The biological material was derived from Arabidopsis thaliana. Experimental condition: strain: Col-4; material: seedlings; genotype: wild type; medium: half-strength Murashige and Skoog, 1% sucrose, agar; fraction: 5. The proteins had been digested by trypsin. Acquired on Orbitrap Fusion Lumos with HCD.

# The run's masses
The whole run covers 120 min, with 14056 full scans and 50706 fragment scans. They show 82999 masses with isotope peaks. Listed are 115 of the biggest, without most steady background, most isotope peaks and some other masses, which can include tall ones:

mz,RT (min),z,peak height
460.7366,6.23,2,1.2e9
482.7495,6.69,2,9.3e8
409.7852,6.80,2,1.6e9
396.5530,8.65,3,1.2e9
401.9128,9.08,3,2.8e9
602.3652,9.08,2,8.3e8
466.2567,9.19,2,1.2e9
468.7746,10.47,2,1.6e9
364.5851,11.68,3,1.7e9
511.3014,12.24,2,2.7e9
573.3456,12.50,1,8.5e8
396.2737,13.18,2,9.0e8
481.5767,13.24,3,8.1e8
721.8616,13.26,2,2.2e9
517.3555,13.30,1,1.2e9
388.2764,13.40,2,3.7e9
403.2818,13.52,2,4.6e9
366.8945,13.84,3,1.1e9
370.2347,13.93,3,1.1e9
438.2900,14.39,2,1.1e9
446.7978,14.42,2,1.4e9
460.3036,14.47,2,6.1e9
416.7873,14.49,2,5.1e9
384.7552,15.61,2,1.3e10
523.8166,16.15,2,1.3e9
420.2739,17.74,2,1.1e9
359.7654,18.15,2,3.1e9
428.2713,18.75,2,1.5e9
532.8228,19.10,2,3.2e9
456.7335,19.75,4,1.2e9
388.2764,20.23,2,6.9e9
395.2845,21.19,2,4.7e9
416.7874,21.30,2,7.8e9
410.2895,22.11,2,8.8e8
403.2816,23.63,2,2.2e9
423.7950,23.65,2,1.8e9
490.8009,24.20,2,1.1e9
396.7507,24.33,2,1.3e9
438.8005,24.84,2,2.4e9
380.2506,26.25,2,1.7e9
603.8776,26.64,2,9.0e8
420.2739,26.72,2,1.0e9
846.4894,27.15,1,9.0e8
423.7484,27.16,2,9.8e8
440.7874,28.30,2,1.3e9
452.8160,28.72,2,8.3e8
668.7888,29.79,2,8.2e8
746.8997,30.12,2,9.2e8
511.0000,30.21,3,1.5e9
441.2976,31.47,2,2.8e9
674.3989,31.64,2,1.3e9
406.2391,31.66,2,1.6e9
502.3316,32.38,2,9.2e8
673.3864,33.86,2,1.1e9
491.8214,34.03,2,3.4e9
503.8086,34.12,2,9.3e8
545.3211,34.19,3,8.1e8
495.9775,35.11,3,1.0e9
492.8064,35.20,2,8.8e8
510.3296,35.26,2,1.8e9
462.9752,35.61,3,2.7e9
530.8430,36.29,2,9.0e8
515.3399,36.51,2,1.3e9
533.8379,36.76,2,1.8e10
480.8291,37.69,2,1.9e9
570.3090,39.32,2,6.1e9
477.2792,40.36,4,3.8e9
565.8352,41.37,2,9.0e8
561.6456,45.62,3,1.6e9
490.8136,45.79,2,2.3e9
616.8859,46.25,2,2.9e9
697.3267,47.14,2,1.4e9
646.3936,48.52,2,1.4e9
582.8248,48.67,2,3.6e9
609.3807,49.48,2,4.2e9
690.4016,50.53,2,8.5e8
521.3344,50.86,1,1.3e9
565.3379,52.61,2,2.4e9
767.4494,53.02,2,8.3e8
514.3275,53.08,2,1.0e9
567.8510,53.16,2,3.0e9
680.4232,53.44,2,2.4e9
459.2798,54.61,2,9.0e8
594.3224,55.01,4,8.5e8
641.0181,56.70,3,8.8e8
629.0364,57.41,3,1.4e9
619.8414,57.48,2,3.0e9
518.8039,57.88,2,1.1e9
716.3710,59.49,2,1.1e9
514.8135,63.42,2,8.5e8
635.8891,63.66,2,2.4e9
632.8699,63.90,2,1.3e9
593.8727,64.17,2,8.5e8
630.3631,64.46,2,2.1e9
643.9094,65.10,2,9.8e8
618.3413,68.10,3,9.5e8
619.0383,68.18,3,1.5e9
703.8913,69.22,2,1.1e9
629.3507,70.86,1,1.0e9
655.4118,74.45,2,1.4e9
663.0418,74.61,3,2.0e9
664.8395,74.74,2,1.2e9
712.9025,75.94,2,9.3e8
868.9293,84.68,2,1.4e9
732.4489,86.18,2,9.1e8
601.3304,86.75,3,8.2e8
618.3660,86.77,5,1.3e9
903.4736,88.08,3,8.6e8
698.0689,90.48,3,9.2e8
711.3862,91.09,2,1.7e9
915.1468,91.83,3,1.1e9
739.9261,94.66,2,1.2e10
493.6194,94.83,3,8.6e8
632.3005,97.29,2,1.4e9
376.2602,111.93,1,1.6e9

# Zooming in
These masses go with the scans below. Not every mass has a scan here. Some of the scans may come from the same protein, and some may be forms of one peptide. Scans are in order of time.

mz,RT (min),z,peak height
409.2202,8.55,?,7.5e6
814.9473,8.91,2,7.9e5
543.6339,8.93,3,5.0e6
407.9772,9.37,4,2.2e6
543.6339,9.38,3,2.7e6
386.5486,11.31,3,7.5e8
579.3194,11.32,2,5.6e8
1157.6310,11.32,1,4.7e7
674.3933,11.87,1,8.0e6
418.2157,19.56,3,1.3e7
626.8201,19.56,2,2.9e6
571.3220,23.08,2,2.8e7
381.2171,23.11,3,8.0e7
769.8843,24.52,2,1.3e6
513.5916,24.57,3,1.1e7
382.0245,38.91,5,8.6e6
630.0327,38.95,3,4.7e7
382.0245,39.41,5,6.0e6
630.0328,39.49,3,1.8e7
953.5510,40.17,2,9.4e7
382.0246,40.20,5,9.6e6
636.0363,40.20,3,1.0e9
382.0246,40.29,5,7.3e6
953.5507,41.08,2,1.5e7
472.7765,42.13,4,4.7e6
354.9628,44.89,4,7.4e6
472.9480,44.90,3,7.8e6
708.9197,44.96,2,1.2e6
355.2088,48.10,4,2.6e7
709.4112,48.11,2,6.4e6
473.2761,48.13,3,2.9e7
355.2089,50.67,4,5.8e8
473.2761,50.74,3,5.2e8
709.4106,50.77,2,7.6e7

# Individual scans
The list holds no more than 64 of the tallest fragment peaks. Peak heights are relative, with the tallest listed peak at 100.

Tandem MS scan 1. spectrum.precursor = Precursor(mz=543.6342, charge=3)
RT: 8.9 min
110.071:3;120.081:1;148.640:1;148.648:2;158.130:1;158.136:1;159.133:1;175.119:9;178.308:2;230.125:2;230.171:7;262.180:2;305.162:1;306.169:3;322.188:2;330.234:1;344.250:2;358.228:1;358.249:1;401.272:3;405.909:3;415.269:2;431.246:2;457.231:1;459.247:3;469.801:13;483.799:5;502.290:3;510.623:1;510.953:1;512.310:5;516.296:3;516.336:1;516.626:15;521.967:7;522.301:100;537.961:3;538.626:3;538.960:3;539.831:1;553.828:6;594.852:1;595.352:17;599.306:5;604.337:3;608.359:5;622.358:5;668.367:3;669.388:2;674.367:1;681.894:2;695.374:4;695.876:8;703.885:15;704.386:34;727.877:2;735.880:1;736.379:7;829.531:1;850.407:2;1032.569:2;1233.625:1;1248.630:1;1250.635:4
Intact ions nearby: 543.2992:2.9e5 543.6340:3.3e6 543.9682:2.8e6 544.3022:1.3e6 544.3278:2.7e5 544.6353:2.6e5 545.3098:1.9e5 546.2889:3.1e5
Candidates, best first:
* (tmt)-QK(tmt)NHGM(ox)HFR [90%]
From: Ribulose bisphosphate carboxylase large chain (rbcL, O03042)
Fragment ions: 110.071 (imm. H), 120.081 (imm. F), 175.119 (y1), 230.125 (y3++), 230.171 (whole tag), 305.162 (y2-NH3), 322.188 (y2), 330.234 (a1), 358.228 (b1), 358.249 (b2++), 415.269 (b3++), 459.247 (y3), 483.799 (b4++), 512.310 (b5++), 522.301 (prec-CH4SO+++), 537.961 (prec-NH3+++), 599.306 (y5-CH4SO), 829.531 (b3), 850.407 (y7-CH4SO)

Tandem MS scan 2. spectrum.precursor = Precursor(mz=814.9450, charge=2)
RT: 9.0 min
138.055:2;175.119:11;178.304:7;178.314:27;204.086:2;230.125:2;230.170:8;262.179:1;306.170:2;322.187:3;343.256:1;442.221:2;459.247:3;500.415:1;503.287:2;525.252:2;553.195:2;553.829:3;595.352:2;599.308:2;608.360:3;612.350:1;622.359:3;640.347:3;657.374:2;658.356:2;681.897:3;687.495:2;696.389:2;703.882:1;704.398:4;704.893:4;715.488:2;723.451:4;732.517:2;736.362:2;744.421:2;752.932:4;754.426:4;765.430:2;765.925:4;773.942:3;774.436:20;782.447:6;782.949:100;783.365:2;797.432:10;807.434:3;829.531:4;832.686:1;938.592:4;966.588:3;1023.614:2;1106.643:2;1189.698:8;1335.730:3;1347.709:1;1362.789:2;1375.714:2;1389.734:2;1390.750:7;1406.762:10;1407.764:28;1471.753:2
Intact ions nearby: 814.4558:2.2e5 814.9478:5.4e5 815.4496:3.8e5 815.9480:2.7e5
Same neutral mass as scan 1, in a different charge state and at about the same time. Recurring here: scan 1's b3, y1, y2 and y3.
Candidates, best first:
* (tmt)-QK(tmt)NHGM(ox)HFR [90%]
From: Ribulose bisphosphate carboxylase large chain (rbcL, O03042)
Fragment ions: 175.119 (y1), 230.170 (whole tag), 322.187 (y2), 442.221 (y3-NH3), 459.247 (y3), 599.308 (y5-CH4SO), 687.495 (a2), 715.488 (b2), 736.362 (y6-CH4SO), 782.949 (prec-CH4SO++), 829.531 (b3), 938.592 (a4), 966.588 (b4), 1023.614 (b5), 1106.643 (b6-CH4SO)

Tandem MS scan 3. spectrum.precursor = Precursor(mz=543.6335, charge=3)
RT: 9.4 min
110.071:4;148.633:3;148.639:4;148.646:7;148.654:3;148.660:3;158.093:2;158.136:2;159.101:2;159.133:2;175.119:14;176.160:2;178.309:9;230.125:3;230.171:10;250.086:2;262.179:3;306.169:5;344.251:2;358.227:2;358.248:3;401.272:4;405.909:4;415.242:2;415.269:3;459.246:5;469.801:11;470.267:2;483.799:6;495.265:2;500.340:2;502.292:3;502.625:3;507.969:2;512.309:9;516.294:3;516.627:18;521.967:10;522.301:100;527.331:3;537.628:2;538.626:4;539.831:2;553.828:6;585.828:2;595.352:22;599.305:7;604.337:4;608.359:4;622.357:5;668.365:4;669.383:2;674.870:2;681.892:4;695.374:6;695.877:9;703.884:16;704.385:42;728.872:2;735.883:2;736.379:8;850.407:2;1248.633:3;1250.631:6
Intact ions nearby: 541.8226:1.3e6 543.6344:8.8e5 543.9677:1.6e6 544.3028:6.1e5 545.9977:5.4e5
The same precursor as scan 1. Shared peaks include that scan's b1, b2++, b3++, b4++, b5++, y1, y3 and y3++.
Candidates, best first:
* (tmt)-QK(tmt)NHGM(ox)HFR [90%]
From: Ribulose bisphosphate carboxylase large chain (rbcL, O03042)
Fragment ions: 110.071 (imm. H), 158.093 (y1-NH3), 175.119 (y1), 230.125 (y3++), 230.171 (whole tag), 358.227 (b1), 358.248 (b2++), 415.269 (b3++), 459.246 (y3), 483.799 (b4++), 512.309 (b5++), 522.301 (prec-CH4SO+++), 537.628 (prec-H2O+++), 585.828 (b6++), 599.305 (y5-CH4SO), 850.407 (y7-CH4SO)

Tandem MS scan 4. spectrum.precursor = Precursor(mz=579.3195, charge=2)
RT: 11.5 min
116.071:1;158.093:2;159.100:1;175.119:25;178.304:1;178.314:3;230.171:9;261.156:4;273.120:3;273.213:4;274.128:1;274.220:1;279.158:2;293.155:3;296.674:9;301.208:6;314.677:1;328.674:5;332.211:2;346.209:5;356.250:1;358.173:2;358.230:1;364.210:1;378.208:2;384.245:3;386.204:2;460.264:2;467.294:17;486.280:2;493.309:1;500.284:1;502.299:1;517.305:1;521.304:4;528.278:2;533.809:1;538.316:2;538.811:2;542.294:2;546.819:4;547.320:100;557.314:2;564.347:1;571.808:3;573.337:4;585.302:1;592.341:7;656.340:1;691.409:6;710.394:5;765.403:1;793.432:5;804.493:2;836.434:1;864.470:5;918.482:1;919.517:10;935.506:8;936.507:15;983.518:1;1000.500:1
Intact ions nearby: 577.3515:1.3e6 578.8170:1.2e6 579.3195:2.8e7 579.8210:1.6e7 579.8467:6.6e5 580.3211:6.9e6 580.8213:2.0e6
Candidates, best first:
* (tmt)-AM(ox)HAVIDR [99%]
From: Ribulose bisphosphate carboxylase large chain (rbcL, O03042)
Fragment ions: 158.093 (y1-NH3), 175.119 (y1), 230.171 (whole tag), 273.120 (y2-NH3), 273.213 (a1), 301.208 (b1), 328.674 (b4++), 378.208 (b5++), 384.245 (b2-CH4SO), 386.204 (y3-NH3), 502.299 (y4), 521.304 (b3-CH4SO), 547.320 (prec-CH4SO++), 573.337 (y5), 585.302 (b3), 592.341 (b4-CH4SO), 656.340 (b4), 691.409 (b5-CH4SO), 710.394 (y6), 793.432 (y7-CH4SO), 804.493 (b6-CH4SO), 919.517 (b7-CH4SO), 983.518 (b7)

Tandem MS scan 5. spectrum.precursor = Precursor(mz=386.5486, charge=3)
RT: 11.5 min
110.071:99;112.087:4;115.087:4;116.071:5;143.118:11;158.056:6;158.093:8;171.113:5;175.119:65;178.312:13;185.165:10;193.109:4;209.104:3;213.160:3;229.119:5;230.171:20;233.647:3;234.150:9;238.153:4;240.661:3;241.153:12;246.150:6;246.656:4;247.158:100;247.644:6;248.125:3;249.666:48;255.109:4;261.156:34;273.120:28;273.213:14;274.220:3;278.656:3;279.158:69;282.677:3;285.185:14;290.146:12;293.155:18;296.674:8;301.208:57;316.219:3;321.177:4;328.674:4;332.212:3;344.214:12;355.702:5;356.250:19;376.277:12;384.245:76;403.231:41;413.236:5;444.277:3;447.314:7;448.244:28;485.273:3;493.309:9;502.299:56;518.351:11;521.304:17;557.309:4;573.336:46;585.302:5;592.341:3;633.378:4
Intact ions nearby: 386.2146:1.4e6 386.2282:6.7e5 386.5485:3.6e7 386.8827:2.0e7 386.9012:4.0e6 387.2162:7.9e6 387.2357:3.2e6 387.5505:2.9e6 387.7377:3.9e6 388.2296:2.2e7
The same neutral mass as scan 4, in a different charge state and at about the same time. Shared peaks include that scan's b1, b3, b4++, y1, y4 and y5.
Candidates, best first:
* (tmt)-AM(ox)HAVIDR [99%]
From: Ribulose bisphosphate carboxylase large chain (rbcL, O03042)
Fragment ions: 110.071 (imm. H), 112.087 (imm. R-NH3), 143.118 (int(AV-CO)), 158.093 (y1-NH3), 171.113 (int(AV)), 175.119 (y1), 185.165 (int(VI-CO)), 209.104 (int(HA)), 213.160 (int(VI)), 229.119 (int(ID)), 230.171 (whole tag), 273.120 (y2-NH3), 273.213 (a1), 278.656 (y5-NH3++), 290.146 (y2), 293.155 (b3++), 301.208 (b1), 328.674 (b4++), 355.702 (y6++), 384.245 (b2-CH4SO), 403.231 (y3), 448.244 (b2), 485.273 (y4-NH3), 502.299 (y4), 521.304 (b3-CH4SO), 557.309 (a3), 573.336 (y5), 585.302 (b3), 592.341 (b4-CH4SO)

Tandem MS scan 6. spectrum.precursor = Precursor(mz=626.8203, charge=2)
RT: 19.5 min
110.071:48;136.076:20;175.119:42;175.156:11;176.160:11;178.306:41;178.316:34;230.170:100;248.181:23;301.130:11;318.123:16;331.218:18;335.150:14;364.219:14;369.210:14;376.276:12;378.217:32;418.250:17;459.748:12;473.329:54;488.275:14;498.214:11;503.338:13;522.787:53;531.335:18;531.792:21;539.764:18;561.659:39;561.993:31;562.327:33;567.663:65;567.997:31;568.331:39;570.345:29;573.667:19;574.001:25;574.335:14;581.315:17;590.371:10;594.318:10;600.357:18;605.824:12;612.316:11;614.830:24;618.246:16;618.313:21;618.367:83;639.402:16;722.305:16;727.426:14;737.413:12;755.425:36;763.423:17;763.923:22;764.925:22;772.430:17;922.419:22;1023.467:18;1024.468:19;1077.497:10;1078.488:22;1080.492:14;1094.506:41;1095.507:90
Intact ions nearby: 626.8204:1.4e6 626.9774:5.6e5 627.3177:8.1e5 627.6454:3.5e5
Candidates, best first:
* (tmt)-TSLSHYC(cam)R [99%]
From: Ribulose bisphosphate carboxylase large chain (rbcL, O03042)
Fragment ions: 110.071 (imm. H), 136.076 (imm. Y), 175.119 (y1), 230.170 (whole tag), 318.123 (y2-NH3), 331.218 (b1), 335.150 (y2), 369.210 (b5-H2O++), 378.217 (b5++), 418.250 (b2), 459.748 (b6++), 498.214 (y3), 503.338 (a3), 531.335 (b3), 539.764 (b7++), 590.371 (a4), 600.357 (b4-H2O), 618.246 (y4-NH3), 618.367 (b4), 722.305 (y5), 727.426 (a5), 737.413 (b5-H2O), 755.425 (b5), 922.419 (y7)

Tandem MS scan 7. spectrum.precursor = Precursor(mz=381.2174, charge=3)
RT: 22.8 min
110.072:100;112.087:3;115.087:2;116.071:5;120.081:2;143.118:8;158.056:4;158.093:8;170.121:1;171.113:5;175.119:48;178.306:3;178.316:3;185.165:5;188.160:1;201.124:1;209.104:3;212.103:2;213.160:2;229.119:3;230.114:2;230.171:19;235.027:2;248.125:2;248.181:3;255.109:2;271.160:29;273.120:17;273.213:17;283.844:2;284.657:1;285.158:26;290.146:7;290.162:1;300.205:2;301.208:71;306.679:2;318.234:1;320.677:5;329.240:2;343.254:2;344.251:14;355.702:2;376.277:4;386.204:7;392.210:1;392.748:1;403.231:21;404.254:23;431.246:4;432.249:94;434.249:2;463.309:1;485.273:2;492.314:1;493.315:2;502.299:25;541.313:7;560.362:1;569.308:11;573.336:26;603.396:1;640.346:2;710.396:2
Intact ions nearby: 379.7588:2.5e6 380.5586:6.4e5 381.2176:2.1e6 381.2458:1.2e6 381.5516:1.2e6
Compared with scan 5, this peptide measures about 15.99 Da lighter. Recurring here: that scan's b1, y1, y2, y3, y4, y5 and y6++. Moved by the same mass, divided by the ion's charge: that scan's b2 to 432.249, b3 to 569.308, b3++ to 285.158, b4++ to 320.677.
Candidates, best first:
* (tmt)-AMHAVIDR [99%]
From: Ribulose bisphosphate carboxylase large chain (rbcL, O03042)
Fragment ions: 110.072 (imm. H), 112.087 (imm. R-NH3), 143.118 (int(AV-CO)), 158.093 (y1-NH3), 171.113 (int(AV)), 175.119 (y1), 185.165 (int(VI-CO)), 201.124 (int(ID-CO)), 209.104 (int(HA)), 213.160 (int(VI)), 229.119 (int(ID)), 230.171 (whole tag), 273.120 (y2-NH3), 273.213 (a1), 285.158 (b3++), 290.146 (y2), 301.208 (b1), 320.677 (b4++), 355.702 (y6++), 386.204 (y3-NH3), 403.231 (y3), 404.254 (a2), 432.249 (b2), 485.273 (y4-NH3), 502.299 (y4), 541.313 (a3), 569.308 (b3), 573.336 (y5), 640.346 (b4), 710.396 (y6)

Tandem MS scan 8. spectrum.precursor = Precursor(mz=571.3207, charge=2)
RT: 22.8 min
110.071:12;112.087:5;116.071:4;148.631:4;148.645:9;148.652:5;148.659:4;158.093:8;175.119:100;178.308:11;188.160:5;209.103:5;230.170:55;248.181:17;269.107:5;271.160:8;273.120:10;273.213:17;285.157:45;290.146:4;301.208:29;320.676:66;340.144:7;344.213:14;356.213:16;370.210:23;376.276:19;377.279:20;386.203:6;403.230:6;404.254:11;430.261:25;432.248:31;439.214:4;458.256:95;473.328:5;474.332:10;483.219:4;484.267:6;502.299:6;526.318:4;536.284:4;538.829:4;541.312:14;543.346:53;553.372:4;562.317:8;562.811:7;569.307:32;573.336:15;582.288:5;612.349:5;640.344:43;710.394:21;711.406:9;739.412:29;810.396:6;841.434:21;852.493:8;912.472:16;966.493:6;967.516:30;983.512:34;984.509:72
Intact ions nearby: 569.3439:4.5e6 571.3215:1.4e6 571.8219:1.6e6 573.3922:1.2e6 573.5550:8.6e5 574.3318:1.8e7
Same neutral mass as scan 7, at another charge and at about the same time. Recurring here: scan 7's b4, b4++, y1, y2, y3, y4, y5 and y6.
Candidates, best first:
* (tmt)-AMHAVIDR [99%]
From: Ribulose bisphosphate carboxylase large chain (rbcL, O03042)
Fragment ions: 110.071 (imm. H), 112.087 (imm. R-NH3), 158.093 (y1-NH3), 175.119 (y1), 209.103 (int(HA)), 230.170 (whole tag), 269.107 (int(MH)), 273.120 (y2-NH3), 273.213 (a1), 290.146 (y2), 301.208 (b1), 320.676 (b4++), 340.144 (int(MHA)), 370.210 (b5++), 386.203 (y3-NH3), 403.230 (y3), 404.254 (a2), 432.248 (b2), 439.214 (int(MHAV)), 484.267 (b7++), 502.299 (y4), 541.312 (a3), 562.317 (prec-H2O++), 562.811 (prec-NH3++), 569.307 (b3), 573.336 (y5), 612.349 (a4), 640.344 (b4), 710.394 (y6), 739.412 (b5), 841.434 (y7), 852.493 (b6), 967.516 (b7)

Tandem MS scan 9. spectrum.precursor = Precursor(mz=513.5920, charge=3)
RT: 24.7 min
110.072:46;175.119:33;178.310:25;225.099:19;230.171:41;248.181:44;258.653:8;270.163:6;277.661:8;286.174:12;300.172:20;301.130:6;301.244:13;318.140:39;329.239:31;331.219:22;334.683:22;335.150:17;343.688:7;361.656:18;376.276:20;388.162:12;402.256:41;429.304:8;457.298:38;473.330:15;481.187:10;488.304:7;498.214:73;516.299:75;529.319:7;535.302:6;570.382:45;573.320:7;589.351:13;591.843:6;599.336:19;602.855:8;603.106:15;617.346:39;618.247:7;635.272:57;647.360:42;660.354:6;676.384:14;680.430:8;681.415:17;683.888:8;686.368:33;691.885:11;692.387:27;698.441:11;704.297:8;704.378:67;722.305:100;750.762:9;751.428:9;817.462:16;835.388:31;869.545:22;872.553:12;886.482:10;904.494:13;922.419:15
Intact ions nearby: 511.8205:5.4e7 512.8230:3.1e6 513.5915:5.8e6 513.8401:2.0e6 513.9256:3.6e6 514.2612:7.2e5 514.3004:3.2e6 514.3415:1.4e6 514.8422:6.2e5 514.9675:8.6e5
Against scan 6, this peptide measures about 286.13 Da heavier. The peaks in common include that scan's b1, y1, y2, y3, y5 and y7. Shifted by that mass: scan 6's b2 to 704.378 (b5 here), b3 to 817.462 (b6 here), b4 to 904.494 (b7 here).
Candidates, best first:
* (tmt)-TANTSLSHYC(cam)R [99%]
From: Ribulose bisphosphate carboxylase large chain (rbcL, O03042)
Fragment ions: 110.072 (imm. H), 175.119 (y1), 225.099 (int(SH)), 230.171 (whole tag), 301.130 (int(HY)), 318.140 (y4++), 331.219 (b1), 335.150 (y2), 361.656 (y5++), 388.162 (int(SHY)), 402.256 (b2), 481.187 (y3-NH3), 488.304 (a3), 498.214 (y3), 516.299 (b3), 589.351 (a4), 599.336 (b4-H2O), 617.346 (b4), 618.247 (y4-NH3), 635.272 (y4), 676.384 (a5), 686.368 (b5-H2O), 704.297 (y5-H2O), 704.378 (b5), 722.305 (y5), 817.462 (b6), 835.388 (y6), 886.482 (b7-H2O), 904.494 (b7), 922.419 (y7)

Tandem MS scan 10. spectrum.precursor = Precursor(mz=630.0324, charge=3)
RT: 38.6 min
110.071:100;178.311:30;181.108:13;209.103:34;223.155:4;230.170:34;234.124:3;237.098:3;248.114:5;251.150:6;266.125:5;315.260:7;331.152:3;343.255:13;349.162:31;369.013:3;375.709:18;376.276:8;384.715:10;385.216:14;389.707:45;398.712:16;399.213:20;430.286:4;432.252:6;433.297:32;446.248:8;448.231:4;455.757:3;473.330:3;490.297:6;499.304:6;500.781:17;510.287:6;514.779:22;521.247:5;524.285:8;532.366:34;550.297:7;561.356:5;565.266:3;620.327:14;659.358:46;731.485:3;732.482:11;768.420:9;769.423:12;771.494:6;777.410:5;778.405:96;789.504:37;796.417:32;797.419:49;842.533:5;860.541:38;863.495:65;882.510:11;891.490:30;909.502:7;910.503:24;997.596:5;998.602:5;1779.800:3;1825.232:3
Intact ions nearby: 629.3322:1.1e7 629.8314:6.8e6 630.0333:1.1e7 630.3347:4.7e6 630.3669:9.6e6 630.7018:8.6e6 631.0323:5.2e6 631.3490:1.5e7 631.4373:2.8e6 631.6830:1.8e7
Candidates, best first: no reliable match

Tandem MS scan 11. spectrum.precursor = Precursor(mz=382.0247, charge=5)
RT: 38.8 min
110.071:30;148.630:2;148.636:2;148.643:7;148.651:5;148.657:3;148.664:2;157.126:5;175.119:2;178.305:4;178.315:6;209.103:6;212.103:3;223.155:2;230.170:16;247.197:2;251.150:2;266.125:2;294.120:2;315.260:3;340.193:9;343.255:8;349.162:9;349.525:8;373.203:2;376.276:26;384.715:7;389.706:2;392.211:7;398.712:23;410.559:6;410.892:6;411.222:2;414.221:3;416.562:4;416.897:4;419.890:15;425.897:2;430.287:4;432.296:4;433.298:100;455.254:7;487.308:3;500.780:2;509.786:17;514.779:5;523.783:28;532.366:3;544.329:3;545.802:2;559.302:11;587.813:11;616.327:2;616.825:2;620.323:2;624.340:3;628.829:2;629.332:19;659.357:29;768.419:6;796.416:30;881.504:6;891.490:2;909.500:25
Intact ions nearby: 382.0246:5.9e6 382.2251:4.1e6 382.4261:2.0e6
Candidates, best first:
* (tmt)-LSGGDHIHAGTVVGK(tmt) [99%]
From: Ribulose bisphosphate carboxylase large chain (rbcL, O03042)
Fragment ions: 110.071 (imm. H), 209.103 (int(HA)), 223.155 (int(HI-CO)), 230.170 (whole tag), 251.150 (int(HI)), 266.125 (int(HAG)), 315.260 (a1), 343.255 (b1), 349.525 (b8+++), 373.203 (b9+++), 376.276 (y1), 389.706 (b6-H2O++), 392.211 (b10+++), 398.712 (b6++), 425.897 (b11+++), 430.287 (b2), 433.298 (y2), 455.254 (b7++), 487.308 (b3), 514.779 (b8-H2O++), 523.783 (b8++), 532.366 (y3), 544.329 (b4), 559.302 (b9++), 587.813 (b10++), 629.332 (b11-H2O++), 659.357 (b5), 768.419 (a6), 796.416 (b6), 881.504 (a7), 891.490 (b7-H2O), 909.500 (b7)

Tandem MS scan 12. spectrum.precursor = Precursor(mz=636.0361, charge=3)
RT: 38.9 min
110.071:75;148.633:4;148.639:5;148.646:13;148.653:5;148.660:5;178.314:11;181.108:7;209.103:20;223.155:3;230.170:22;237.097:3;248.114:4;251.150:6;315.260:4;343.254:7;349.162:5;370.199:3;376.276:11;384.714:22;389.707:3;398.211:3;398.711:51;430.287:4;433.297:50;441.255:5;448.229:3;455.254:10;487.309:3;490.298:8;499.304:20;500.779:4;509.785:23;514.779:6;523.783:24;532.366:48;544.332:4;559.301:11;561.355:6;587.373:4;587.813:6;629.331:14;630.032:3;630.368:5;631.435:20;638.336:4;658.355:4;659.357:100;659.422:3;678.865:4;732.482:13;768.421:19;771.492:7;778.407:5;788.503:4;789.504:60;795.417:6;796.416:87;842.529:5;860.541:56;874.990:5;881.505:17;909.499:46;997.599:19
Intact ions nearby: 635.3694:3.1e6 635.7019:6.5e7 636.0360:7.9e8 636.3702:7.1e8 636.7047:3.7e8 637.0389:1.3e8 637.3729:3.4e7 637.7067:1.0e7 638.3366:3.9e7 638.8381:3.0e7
The same neutral mass as scan 11, at another charge and at about the same time. Recurring here: scan 11's b7, b7++, b8++, b9++, b10++, y1, y2 and y3.
Candidates, best first:
* (tmt)-LSGGDHIHAGTVVGK(tmt) [99%]
From: Ribulose bisphosphate carboxylase large chain (rbcL, O03042)
Fragment ions: 110.071 (imm. H), 181.108 (int(HA-CO)), 209.103 (int(HA)), 223.155 (int(HI-CO)), 230.170 (whole tag), 251.150 (int(HI)), 315.260 (a1), 343.254 (b1), 376.276 (y1), 389.707 (b6-H2O++), 398.711 (b6++), 430.287 (b2), 433.297 (y2), 455.254 (b7++), 487.309 (b3), 490.298 (y8-H2O++), 499.304 (y8++), 514.779 (b8-H2O++), 523.783 (b8++), 532.366 (y3), 544.332 (b4), 559.301 (b9++), 587.813 (b10++), 629.331 (b11-H2O++), 630.032 (prec-H2O+++), 630.368 (prec-H2O+++ isotope), 631.435 (y4), 638.336 (b11++), 659.357 (b5), 678.865 (b12-H2O++), 732.482 (y5), 768.421 (a6), 771.492 (y6-H2O), 778.407 (b6-H2O), 789.504 (y6), 796.416 (b6), 842.529 (y7-H2O), 860.541 (y7), 881.505 (a7), 909.499 (b7), 997.599 (y8)

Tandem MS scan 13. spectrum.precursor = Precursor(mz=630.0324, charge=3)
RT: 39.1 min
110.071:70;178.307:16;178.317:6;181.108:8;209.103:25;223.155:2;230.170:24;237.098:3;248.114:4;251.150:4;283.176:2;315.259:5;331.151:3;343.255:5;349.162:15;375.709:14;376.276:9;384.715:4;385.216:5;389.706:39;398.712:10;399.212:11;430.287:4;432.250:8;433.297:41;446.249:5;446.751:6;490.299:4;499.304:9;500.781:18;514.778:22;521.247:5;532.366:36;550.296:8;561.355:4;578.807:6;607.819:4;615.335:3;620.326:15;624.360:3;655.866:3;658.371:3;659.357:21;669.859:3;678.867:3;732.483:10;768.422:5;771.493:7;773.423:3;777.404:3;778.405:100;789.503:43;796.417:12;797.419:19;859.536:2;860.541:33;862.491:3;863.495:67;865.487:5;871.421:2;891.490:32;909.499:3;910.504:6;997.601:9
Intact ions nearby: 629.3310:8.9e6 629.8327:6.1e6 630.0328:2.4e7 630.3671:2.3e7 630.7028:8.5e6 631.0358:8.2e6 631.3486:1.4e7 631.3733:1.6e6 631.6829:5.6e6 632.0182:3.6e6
Candidates, best first: no reliable match

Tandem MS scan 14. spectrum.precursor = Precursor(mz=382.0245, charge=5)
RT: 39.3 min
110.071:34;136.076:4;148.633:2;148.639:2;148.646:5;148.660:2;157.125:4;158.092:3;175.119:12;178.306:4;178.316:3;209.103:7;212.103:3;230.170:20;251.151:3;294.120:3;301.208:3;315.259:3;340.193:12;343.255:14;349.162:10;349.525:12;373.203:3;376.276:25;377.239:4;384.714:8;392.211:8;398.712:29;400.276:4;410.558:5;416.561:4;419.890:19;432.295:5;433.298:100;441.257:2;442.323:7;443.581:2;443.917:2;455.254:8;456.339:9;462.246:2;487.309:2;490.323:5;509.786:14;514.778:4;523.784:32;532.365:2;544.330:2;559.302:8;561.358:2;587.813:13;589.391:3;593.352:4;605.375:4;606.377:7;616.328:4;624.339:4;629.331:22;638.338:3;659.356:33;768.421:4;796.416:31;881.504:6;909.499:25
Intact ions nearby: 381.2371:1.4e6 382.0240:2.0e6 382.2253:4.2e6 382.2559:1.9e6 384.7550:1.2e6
The same neutral mass as scan 12, in a different charge state and at about the same time. Shared peaks include that scan's b7++, b8++, b9++, b10++, b11++, y1, y2 and y3.
Candidates, best first:
* (tmt)-LSGGDHIHAGTVVGK(tmt) [99%]
From: Ribulose bisphosphate carboxylase large chain (rbcL, O03042)
Fragment ions: 110.071 (imm. H), 209.103 (int(HA)), 230.170 (whole tag), 251.151 (int(HI)), 315.259 (a1), 343.255 (b1), 349.525 (b8+++), 373.203 (b9+++), 376.276 (y1), 392.211 (b10+++), 398.712 (b6++), 433.298 (y2), 455.254 (b7++), 487.309 (b3), 514.778 (b8-H2O++), 523.784 (b8++), 532.365 (y3), 544.330 (b4), 559.302 (b9++), 587.813 (b10++), 629.331 (b11-H2O++), 638.338 (b11++), 659.356 (b5), 768.421 (a6), 796.416 (b6), 881.504 (a7), 909.499 (b7)

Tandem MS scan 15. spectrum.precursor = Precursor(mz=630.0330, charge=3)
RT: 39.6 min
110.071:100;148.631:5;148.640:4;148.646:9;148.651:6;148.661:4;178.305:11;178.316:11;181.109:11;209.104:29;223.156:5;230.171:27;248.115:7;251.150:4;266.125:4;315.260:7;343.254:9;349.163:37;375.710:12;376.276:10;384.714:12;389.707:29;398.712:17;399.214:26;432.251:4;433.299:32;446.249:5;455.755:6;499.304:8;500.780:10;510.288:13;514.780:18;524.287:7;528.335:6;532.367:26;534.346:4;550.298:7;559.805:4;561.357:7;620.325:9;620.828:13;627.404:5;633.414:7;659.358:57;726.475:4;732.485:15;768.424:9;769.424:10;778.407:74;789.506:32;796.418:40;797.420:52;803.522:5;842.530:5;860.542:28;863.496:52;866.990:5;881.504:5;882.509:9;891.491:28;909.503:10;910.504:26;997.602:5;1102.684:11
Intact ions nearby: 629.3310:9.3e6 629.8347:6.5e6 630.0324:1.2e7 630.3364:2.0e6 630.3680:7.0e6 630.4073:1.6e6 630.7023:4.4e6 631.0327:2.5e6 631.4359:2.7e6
Candidates, best first: none found

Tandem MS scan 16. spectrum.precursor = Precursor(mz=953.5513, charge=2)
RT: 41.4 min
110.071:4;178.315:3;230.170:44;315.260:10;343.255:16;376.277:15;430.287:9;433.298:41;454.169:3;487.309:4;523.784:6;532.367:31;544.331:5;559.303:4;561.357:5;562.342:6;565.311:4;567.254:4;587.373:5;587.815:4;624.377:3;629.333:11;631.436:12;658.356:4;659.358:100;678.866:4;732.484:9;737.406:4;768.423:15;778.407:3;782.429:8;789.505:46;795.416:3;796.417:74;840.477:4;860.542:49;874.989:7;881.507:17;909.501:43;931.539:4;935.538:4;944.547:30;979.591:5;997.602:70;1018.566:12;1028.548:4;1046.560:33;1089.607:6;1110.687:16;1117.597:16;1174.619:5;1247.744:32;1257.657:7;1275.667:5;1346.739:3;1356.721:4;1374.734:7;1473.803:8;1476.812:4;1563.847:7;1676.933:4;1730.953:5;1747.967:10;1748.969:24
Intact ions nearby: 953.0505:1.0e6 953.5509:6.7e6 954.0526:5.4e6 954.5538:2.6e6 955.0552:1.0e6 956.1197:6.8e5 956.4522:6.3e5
The same neutral mass as scan 11, at another charge, but 3 min later. The peaks in common include scan 11's b6, b7, b8++, b9++, b10++, y1, y2 and y3.
Candidates, best first:
* (tmt)-LSGGDHIHAGTVVGK(tmt) [99%]
From: Ribulose bisphosphate carboxylase large chain (rbcL, O03042)
Fragment ions: 110.071 (imm. H), 230.170 (whole tag), 315.260 (a1), 343.255 (b1), 376.277 (y1), 430.287 (b2), 433.298 (y2), 487.309 (b3), 523.784 (b8++), 532.367 (y3), 544.331 (b4), 559.303 (b9++), 587.815 (b10++), 624.377 (y10++), 629.333 (b11-H2O++), 631.436 (y4), 659.358 (b5), 678.866 (b12-H2O++), 732.484 (y5), 737.406 (b13++), 768.423 (a6), 778.407 (b6-H2O), 782.429 (y14++), 789.505 (y6), 796.417 (b6), 860.542 (y7), 881.507 (a7), 909.501 (b7), 944.547 (prec-H2O++), 979.591 (y8-H2O), 997.602 (y8), 1018.566 (a8), 1028.548 (b8-H2O), 1046.560 (b8), 1089.607 (a9), 1110.687 (y9), 1117.597 (b9), 1174.619 (b10), 1247.744 (y10), 1257.657 (b11-H2O), 1275.667 (b11), 1346.739 (a12), 1356.721 (b12-H2O), 1374.734 (b12), 1473.803 (b13), 1476.812 (y13), 1563.847 (y14)

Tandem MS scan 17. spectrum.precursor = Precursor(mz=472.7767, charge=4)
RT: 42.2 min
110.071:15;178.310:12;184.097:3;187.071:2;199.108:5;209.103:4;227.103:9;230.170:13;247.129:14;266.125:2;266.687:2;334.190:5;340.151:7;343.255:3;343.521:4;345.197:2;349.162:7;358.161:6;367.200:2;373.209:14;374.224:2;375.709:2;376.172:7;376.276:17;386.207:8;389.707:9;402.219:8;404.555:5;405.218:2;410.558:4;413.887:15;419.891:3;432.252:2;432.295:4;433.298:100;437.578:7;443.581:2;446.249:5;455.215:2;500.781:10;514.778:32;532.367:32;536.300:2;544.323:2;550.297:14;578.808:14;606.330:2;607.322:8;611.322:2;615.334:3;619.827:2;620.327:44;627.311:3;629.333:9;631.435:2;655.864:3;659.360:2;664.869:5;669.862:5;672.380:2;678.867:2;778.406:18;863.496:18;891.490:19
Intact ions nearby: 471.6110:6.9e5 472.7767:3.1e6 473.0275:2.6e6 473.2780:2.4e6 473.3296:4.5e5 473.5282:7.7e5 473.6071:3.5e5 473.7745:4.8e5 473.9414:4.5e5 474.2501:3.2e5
Compared with scan 14, the neutral mass is about 18.01 Da lighter. The peaks in common include that scan's b1, y1, y2 and y3. Shifted by that mass, divided by the ion's charge: that scan's b6 to 778.406, b6++ to 389.707, b7 to 891.490, b7++ to 446.249, b8++ to 514.778.
Candidates, best first:
* (tmt)-LSGGD(-h2o)HIHAGTVVGK(tmt) [65%]
* (tmt)-LS(-h2o)GGDHIHAGTVVGK(tmt) [10%]
From: Ribulose bisphosphate carboxylase large chain (rbcL, O03042), if the peptide is right
Fragment ions (best match): 110.071 (imm. H), 209.103 (int(HA)), 230.170 (whole tag), 266.125 (int(HAG)), 266.687 (y3++), 343.255 (b1), 343.521 (b8+++), 367.200 (b9+++), 376.276 (y1), 386.207 (b10+++), 389.707 (b6++), 419.891 (b11+++), 433.298 (y2), 446.249 (b7++), 514.778 (b8++), 532.367 (y3), 550.297 (b9++), 578.808 (b10++), 620.327 (b11-H2O++), 629.333 (b11++), 631.435 (y4), 669.862 (b12-H2O++), 678.867 (b12++), 778.406 (b6), 863.496 (a7), 891.490 (b7)

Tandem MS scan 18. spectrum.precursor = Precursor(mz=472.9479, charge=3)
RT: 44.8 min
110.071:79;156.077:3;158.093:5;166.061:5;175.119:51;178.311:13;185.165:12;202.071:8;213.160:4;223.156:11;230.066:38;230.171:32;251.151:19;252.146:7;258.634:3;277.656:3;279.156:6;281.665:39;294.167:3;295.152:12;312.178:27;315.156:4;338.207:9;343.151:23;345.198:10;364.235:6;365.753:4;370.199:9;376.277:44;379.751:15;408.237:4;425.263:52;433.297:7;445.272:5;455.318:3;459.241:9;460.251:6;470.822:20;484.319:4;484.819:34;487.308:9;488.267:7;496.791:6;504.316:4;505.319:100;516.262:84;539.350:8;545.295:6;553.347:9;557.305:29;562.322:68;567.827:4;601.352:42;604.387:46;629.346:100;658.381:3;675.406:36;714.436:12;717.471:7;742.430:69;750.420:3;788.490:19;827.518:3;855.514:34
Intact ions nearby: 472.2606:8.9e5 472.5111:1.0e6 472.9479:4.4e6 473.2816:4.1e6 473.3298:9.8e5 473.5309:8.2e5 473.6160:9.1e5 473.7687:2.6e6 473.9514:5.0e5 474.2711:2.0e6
Candidates, best first:
* (tmt)-DNGLLLHIHR [99%]
From: Ribulose bisphosphate carboxylase large chain (rbcL, O03042)
Fragment ions: 110.071 (imm. H), 158.093 (y1-NH3), 175.119 (y1), 223.156 (int(LH-CO)), 230.171 (whole tag), 251.151 (int(LH)), 281.665 (y4++), 294.167 (y2-H2O), 295.152 (y2-NH3), 312.178 (y2), 338.207 (y5++), 345.198 (b1), 364.235 (int(LLH)), 408.237 (y3-NH3), 425.263 (y3), 459.241 (b2), 488.267 (a3), 496.791 (b7++), 516.262 (b3), 545.295 (y4-NH3), 562.322 (y4), 601.352 (a4), 629.346 (b4), 658.381 (y5-NH3), 675.406 (y5), 714.436 (a5), 742.430 (b5), 788.490 (y6), 827.518 (a6), 855.514 (b6)

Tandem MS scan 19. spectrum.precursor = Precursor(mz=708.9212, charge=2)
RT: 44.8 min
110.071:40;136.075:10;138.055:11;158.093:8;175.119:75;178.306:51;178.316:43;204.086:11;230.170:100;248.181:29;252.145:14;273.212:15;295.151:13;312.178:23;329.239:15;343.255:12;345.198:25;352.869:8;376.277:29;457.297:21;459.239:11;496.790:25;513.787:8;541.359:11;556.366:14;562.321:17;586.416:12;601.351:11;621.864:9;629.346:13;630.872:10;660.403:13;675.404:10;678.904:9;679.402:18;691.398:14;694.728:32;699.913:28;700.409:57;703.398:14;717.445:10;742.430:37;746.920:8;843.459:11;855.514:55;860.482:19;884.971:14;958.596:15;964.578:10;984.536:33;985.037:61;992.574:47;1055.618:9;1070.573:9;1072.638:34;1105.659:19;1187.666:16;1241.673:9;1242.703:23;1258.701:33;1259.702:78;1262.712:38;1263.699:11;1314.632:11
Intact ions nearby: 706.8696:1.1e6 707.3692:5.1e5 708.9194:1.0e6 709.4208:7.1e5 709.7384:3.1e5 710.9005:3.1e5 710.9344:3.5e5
Same neutral mass as scan 18, at another charge and at about the same time. Shared peaks include that scan's b4, b5, b6, b7++, y1, y2, y4 and y5.
Candidates, best first:
* (tmt)-DNGLLLHIHR [99%]
From: Ribulose bisphosphate carboxylase large chain (rbcL, O03042)
Fragment ions: 110.071 (imm. H), 158.093 (y1-NH3), 175.119 (y1), 230.170 (whole tag), 295.151 (y2-NH3), 312.178 (y2), 345.198 (b1), 459.239 (b2), 496.790 (b7++), 562.321 (y4), 601.351 (a4), 621.864 (b9++), 629.346 (b4), 675.404 (y5), 699.913 (prec-H2O++), 700.409 (prec-NH3++), 742.430 (b5), 855.514 (b6), 958.596 (y8), 964.578 (a7), 992.574 (b7), 1055.618 (y9-NH3), 1072.638 (y9), 1105.659 (b8)

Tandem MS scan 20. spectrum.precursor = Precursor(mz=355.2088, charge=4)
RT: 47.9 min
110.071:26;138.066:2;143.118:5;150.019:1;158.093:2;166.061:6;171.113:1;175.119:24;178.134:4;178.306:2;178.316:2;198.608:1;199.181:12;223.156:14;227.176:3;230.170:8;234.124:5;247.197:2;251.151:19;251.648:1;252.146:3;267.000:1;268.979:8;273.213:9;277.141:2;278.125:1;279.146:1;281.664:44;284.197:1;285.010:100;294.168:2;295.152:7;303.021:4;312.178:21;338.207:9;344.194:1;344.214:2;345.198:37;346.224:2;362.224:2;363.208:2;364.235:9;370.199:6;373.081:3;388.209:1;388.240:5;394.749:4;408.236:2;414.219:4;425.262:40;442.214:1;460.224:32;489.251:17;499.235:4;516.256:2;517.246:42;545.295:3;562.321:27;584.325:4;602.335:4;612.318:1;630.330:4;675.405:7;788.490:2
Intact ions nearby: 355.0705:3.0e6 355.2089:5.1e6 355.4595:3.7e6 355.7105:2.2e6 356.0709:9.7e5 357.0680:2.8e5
Compared with scan 19, this peptide measures about 0.98 Da heavier. Recurring here: scan 19's b1, y1, y2, y4 and y5. Moved by the same mass: scan 19's b2 to 460.224, b4 to 630.330.
Candidates, best first:
* (tmt)-DN(deam)GLLLHIHR [99%]
From: Ribulose bisphosphate carboxylase large chain (rbcL, O03042)
Fragment ions: 110.071 (imm. H), 143.118 (int(GL-CO)), 158.093 (y1-NH3), 171.113 (int(GL)), 175.119 (y1), 199.181 (int(LL-CO)), 223.156 (int(LH-CO)), 227.176 (int(LL)), 230.170 (whole tag), 251.151 (int(LH)), 281.664 (y4++), 284.197 (int(GLL)), 294.168 (y2-H2O), 295.152 (y2-NH3), 312.178 (y2), 338.207 (y5++), 345.198 (b1), 364.235 (int(LLH)), 388.209 (int(HIH)), 394.749 (y6++), 408.236 (y3-NH3), 425.262 (y3), 442.214 (b2-H2O), 460.224 (b2), 489.251 (a3), 499.235 (b3-H2O), 517.246 (b3), 545.295 (y4-NH3), 562.321 (y4), 602.335 (a4), 612.318 (b4-H2O), 630.330 (b4), 675.405 (y5), 788.490 (y6)

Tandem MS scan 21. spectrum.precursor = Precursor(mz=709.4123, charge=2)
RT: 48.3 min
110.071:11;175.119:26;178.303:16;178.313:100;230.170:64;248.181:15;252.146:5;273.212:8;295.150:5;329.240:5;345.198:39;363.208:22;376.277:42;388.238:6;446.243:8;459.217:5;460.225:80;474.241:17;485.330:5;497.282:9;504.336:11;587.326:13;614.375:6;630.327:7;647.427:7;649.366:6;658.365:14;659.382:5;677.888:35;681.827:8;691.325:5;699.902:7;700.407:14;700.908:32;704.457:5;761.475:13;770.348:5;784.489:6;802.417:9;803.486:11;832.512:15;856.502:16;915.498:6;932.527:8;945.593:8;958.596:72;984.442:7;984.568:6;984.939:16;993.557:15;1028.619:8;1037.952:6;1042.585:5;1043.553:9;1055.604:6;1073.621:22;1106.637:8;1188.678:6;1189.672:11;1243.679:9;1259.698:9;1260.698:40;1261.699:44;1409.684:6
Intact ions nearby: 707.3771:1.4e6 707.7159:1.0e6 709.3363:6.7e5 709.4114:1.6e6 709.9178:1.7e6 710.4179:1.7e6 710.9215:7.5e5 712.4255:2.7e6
Same neutral mass as scan 20, at another charge and at about the same time. Recurring here: scan 20's b1, b2, b4 and y1.
Candidates, best first:
* (tmt)-DN(deam)GLLLHIHR [99%]
From: Ribulose bisphosphate carboxylase large chain (rbcL, O03042)
Fragment ions: 110.071 (imm. H), 175.119 (y1), 230.170 (whole tag), 295.150 (y2-NH3), 345.198 (b1), 460.225 (b2), 497.282 (b7++), 630.327 (b4), 700.407 (prec-H2O++), 856.502 (b6), 958.596 (y8), 993.557 (b7), 1073.621 (y9), 1106.637 (b8)

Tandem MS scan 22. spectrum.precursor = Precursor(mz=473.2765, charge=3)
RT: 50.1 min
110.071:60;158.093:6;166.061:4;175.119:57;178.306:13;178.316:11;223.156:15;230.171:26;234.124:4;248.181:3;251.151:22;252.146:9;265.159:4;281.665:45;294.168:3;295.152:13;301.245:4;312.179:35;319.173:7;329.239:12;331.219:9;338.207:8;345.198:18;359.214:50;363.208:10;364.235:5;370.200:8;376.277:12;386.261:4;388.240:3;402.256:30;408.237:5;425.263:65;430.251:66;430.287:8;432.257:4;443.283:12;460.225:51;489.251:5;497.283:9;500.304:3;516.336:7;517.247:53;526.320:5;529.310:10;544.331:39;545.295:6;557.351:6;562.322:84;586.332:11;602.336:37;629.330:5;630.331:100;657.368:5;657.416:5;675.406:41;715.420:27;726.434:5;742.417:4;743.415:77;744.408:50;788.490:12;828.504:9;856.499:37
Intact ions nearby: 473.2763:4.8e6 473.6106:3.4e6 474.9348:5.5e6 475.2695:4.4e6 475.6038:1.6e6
Same neutral mass as scan 20, at another charge, but 2 min later. Shared peaks include scan 20's y1, y2, y3, y4, y4++, y5, y5++ and y6.
Candidates, best first:
* (tmt)-DN(deam)GLLLHIHR [99%]
From: Ribulose bisphosphate carboxylase large chain (rbcL, O03042)
Fragment ions: 110.071 (imm. H), 158.093 (y1-NH3), 175.119 (y1), 223.156 (int(LH-CO)), 230.171 (whole tag), 251.151 (int(LH)), 281.665 (y4++), 294.168 (y2-H2O), 295.152 (y2-NH3), 312.179 (y2), 338.207 (y5++), 345.198 (b1), 364.235 (int(LLH)), 408.237 (y3-NH3), 425.263 (y3), 460.225 (b2), 489.251 (a3), 497.283 (b7++), 517.247 (b3), 545.295 (y4-NH3), 562.322 (y4), 602.336 (a4), 630.331 (b4), 675.406 (y5), 715.420 (a5), 743.415 (b5), 788.490 (y6), 828.504 (a6), 856.499 (b6)

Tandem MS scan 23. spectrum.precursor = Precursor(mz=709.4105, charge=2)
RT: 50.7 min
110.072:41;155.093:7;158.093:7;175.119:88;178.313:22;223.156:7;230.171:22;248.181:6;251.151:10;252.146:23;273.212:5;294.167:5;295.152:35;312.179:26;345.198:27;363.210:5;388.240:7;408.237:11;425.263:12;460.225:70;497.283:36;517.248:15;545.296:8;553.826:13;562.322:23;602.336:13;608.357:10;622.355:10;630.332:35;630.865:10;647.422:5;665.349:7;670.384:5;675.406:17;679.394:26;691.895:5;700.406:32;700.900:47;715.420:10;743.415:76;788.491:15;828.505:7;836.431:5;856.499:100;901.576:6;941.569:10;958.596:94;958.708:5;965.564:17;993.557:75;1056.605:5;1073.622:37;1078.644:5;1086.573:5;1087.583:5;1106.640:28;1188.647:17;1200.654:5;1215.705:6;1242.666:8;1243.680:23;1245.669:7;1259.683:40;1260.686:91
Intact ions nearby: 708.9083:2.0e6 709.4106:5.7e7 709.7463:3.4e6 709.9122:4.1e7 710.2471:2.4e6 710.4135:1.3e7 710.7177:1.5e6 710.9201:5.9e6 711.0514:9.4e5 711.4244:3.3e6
The same neutral mass as scan 20, at another charge, but 3 min later. Shared peaks include scan 20's b3, b4, y1, y2, y3, y4, y5 and y6.
Candidates, best first:
* (tmt)-DN(deam)GLLLHIHR [99%]
From: Ribulose bisphosphate carboxylase large chain (rbcL, O03042)
Fragment ions: 110.072 (imm. H), 158.093 (y1-NH3), 175.119 (y1), 223.156 (int(LH-CO)), 230.171 (whole tag), 251.151 (int(LH)), 294.167 (y2-H2O), 295.152 (y2-NH3), 312.179 (y2), 345.198 (b1), 408.237 (y3-NH3), 425.263 (y3), 460.225 (b2), 497.283 (b7++), 517.248 (b3), 545.296 (y4-NH3), 553.826 (b8++), 562.322 (y4), 602.336 (a4), 622.355 (b9++), 630.332 (b4), 675.406 (y5), 700.406 (prec-H2O++), 700.900 (prec-NH3++), 715.420 (a5), 743.415 (b5), 788.491 (y6), 828.505 (a6), 856.499 (b6), 901.576 (y7), 941.569 (y8-NH3), 958.596 (y8), 965.564 (a7), 993.557 (b7), 1056.605 (y9-NH3), 1073.622 (y9), 1078.644 (a8), 1106.640 (b8)

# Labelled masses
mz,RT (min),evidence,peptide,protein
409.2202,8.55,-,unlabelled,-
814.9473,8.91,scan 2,(tmt)-QK(tmt)NHGM(ox)HFR,rbcL
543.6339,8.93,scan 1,(tmt)-QK(tmt)NHGM(ox)HFR,rbcL
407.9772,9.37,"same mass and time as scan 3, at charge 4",(tmt)-QK(tmt)NHGM(ox)HFR,rbcL
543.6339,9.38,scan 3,(tmt)-QK(tmt)NHGM(ox)HFR,rbcL
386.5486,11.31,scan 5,(tmt)-AM(ox)HAVIDR,rbcL
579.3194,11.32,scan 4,(tmt)-AM(ox)HAVIDR,rbcL
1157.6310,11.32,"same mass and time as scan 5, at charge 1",(tmt)-AM(ox)HAVIDR,rbcL
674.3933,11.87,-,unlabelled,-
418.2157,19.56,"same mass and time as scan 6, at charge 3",(tmt)-TSLSHYC(cam)R,rbcL
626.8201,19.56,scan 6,(tmt)-TSLSHYC(cam)R,rbcL
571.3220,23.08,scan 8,(tmt)-AMHAVIDR,rbcL
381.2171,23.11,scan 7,(tmt)-AMHAVIDR,rbcL
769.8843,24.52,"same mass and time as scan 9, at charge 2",(tmt)-TANTSLSHYC(cam)R,rbcL
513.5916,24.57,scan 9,(tmt)-TANTSLSHYC(cam)R,rbcL
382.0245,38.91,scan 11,(tmt)-LSGGDHIHAGTVVGK(tmt),rbcL
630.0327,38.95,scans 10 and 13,unlabelled,-
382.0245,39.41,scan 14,(tmt)-LSGGDHIHAGTVVGK(tmt),rbcL
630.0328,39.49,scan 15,unlabelled,-
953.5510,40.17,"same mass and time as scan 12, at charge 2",(tmt)-LSGGDHIHAGTVVGK(tmt),rbcL
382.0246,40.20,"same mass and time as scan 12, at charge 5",(tmt)-LSGGDHIHAGTVVGK(tmt),rbcL
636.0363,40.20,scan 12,(tmt)-LSGGDHIHAGTVVGK(tmt),rbcL
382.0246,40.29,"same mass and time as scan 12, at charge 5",(tmt)-LSGGDHIHAGTVVGK(tmt),rbcL
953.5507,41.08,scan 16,(tmt)-LSGGDHIHAGTVVGK(tmt),rbcL
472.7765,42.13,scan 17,(tmt)-LSGGD(-h2o)HIHAGTVVGK(tmt) (uncertain),"rbcL, if the peptide is right"
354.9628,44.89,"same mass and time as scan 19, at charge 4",(tmt)-DNGLLLHIHR,rbcL
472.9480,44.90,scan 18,(tmt)-DNGLLLHIHR,rbcL
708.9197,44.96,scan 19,(tmt)-DNGLLLHIHR,rbcL
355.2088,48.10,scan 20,(tmt)-DN(deam)GLLLHIHR,rbcL
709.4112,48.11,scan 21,(tmt)-DN(deam)GLLLHIHR,rbcL
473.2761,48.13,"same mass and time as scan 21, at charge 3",(tmt)-DN(deam)GLLLHIHR,rbcL
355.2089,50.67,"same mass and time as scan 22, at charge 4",(tmt)-DN(deam)GLLLHIHR,rbcL
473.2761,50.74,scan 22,(tmt)-DN(deam)GLLLHIHR,rbcL
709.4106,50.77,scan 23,(tmt)-DN(deam)GLLLHIHR,rbcL

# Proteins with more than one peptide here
- Scans 1, 2, 3, 4, 5, 6, 7, 8, 9, 11, 12, 14, 16, 18, 19, 20, 21, 22 and 23: 6 peptides of Ribulose bisphosphate carboxylase large chain (rbcL, O03042). These scans cover residues 275-312 and 320-334 of its 479 residues. Scan 17 may belong here too.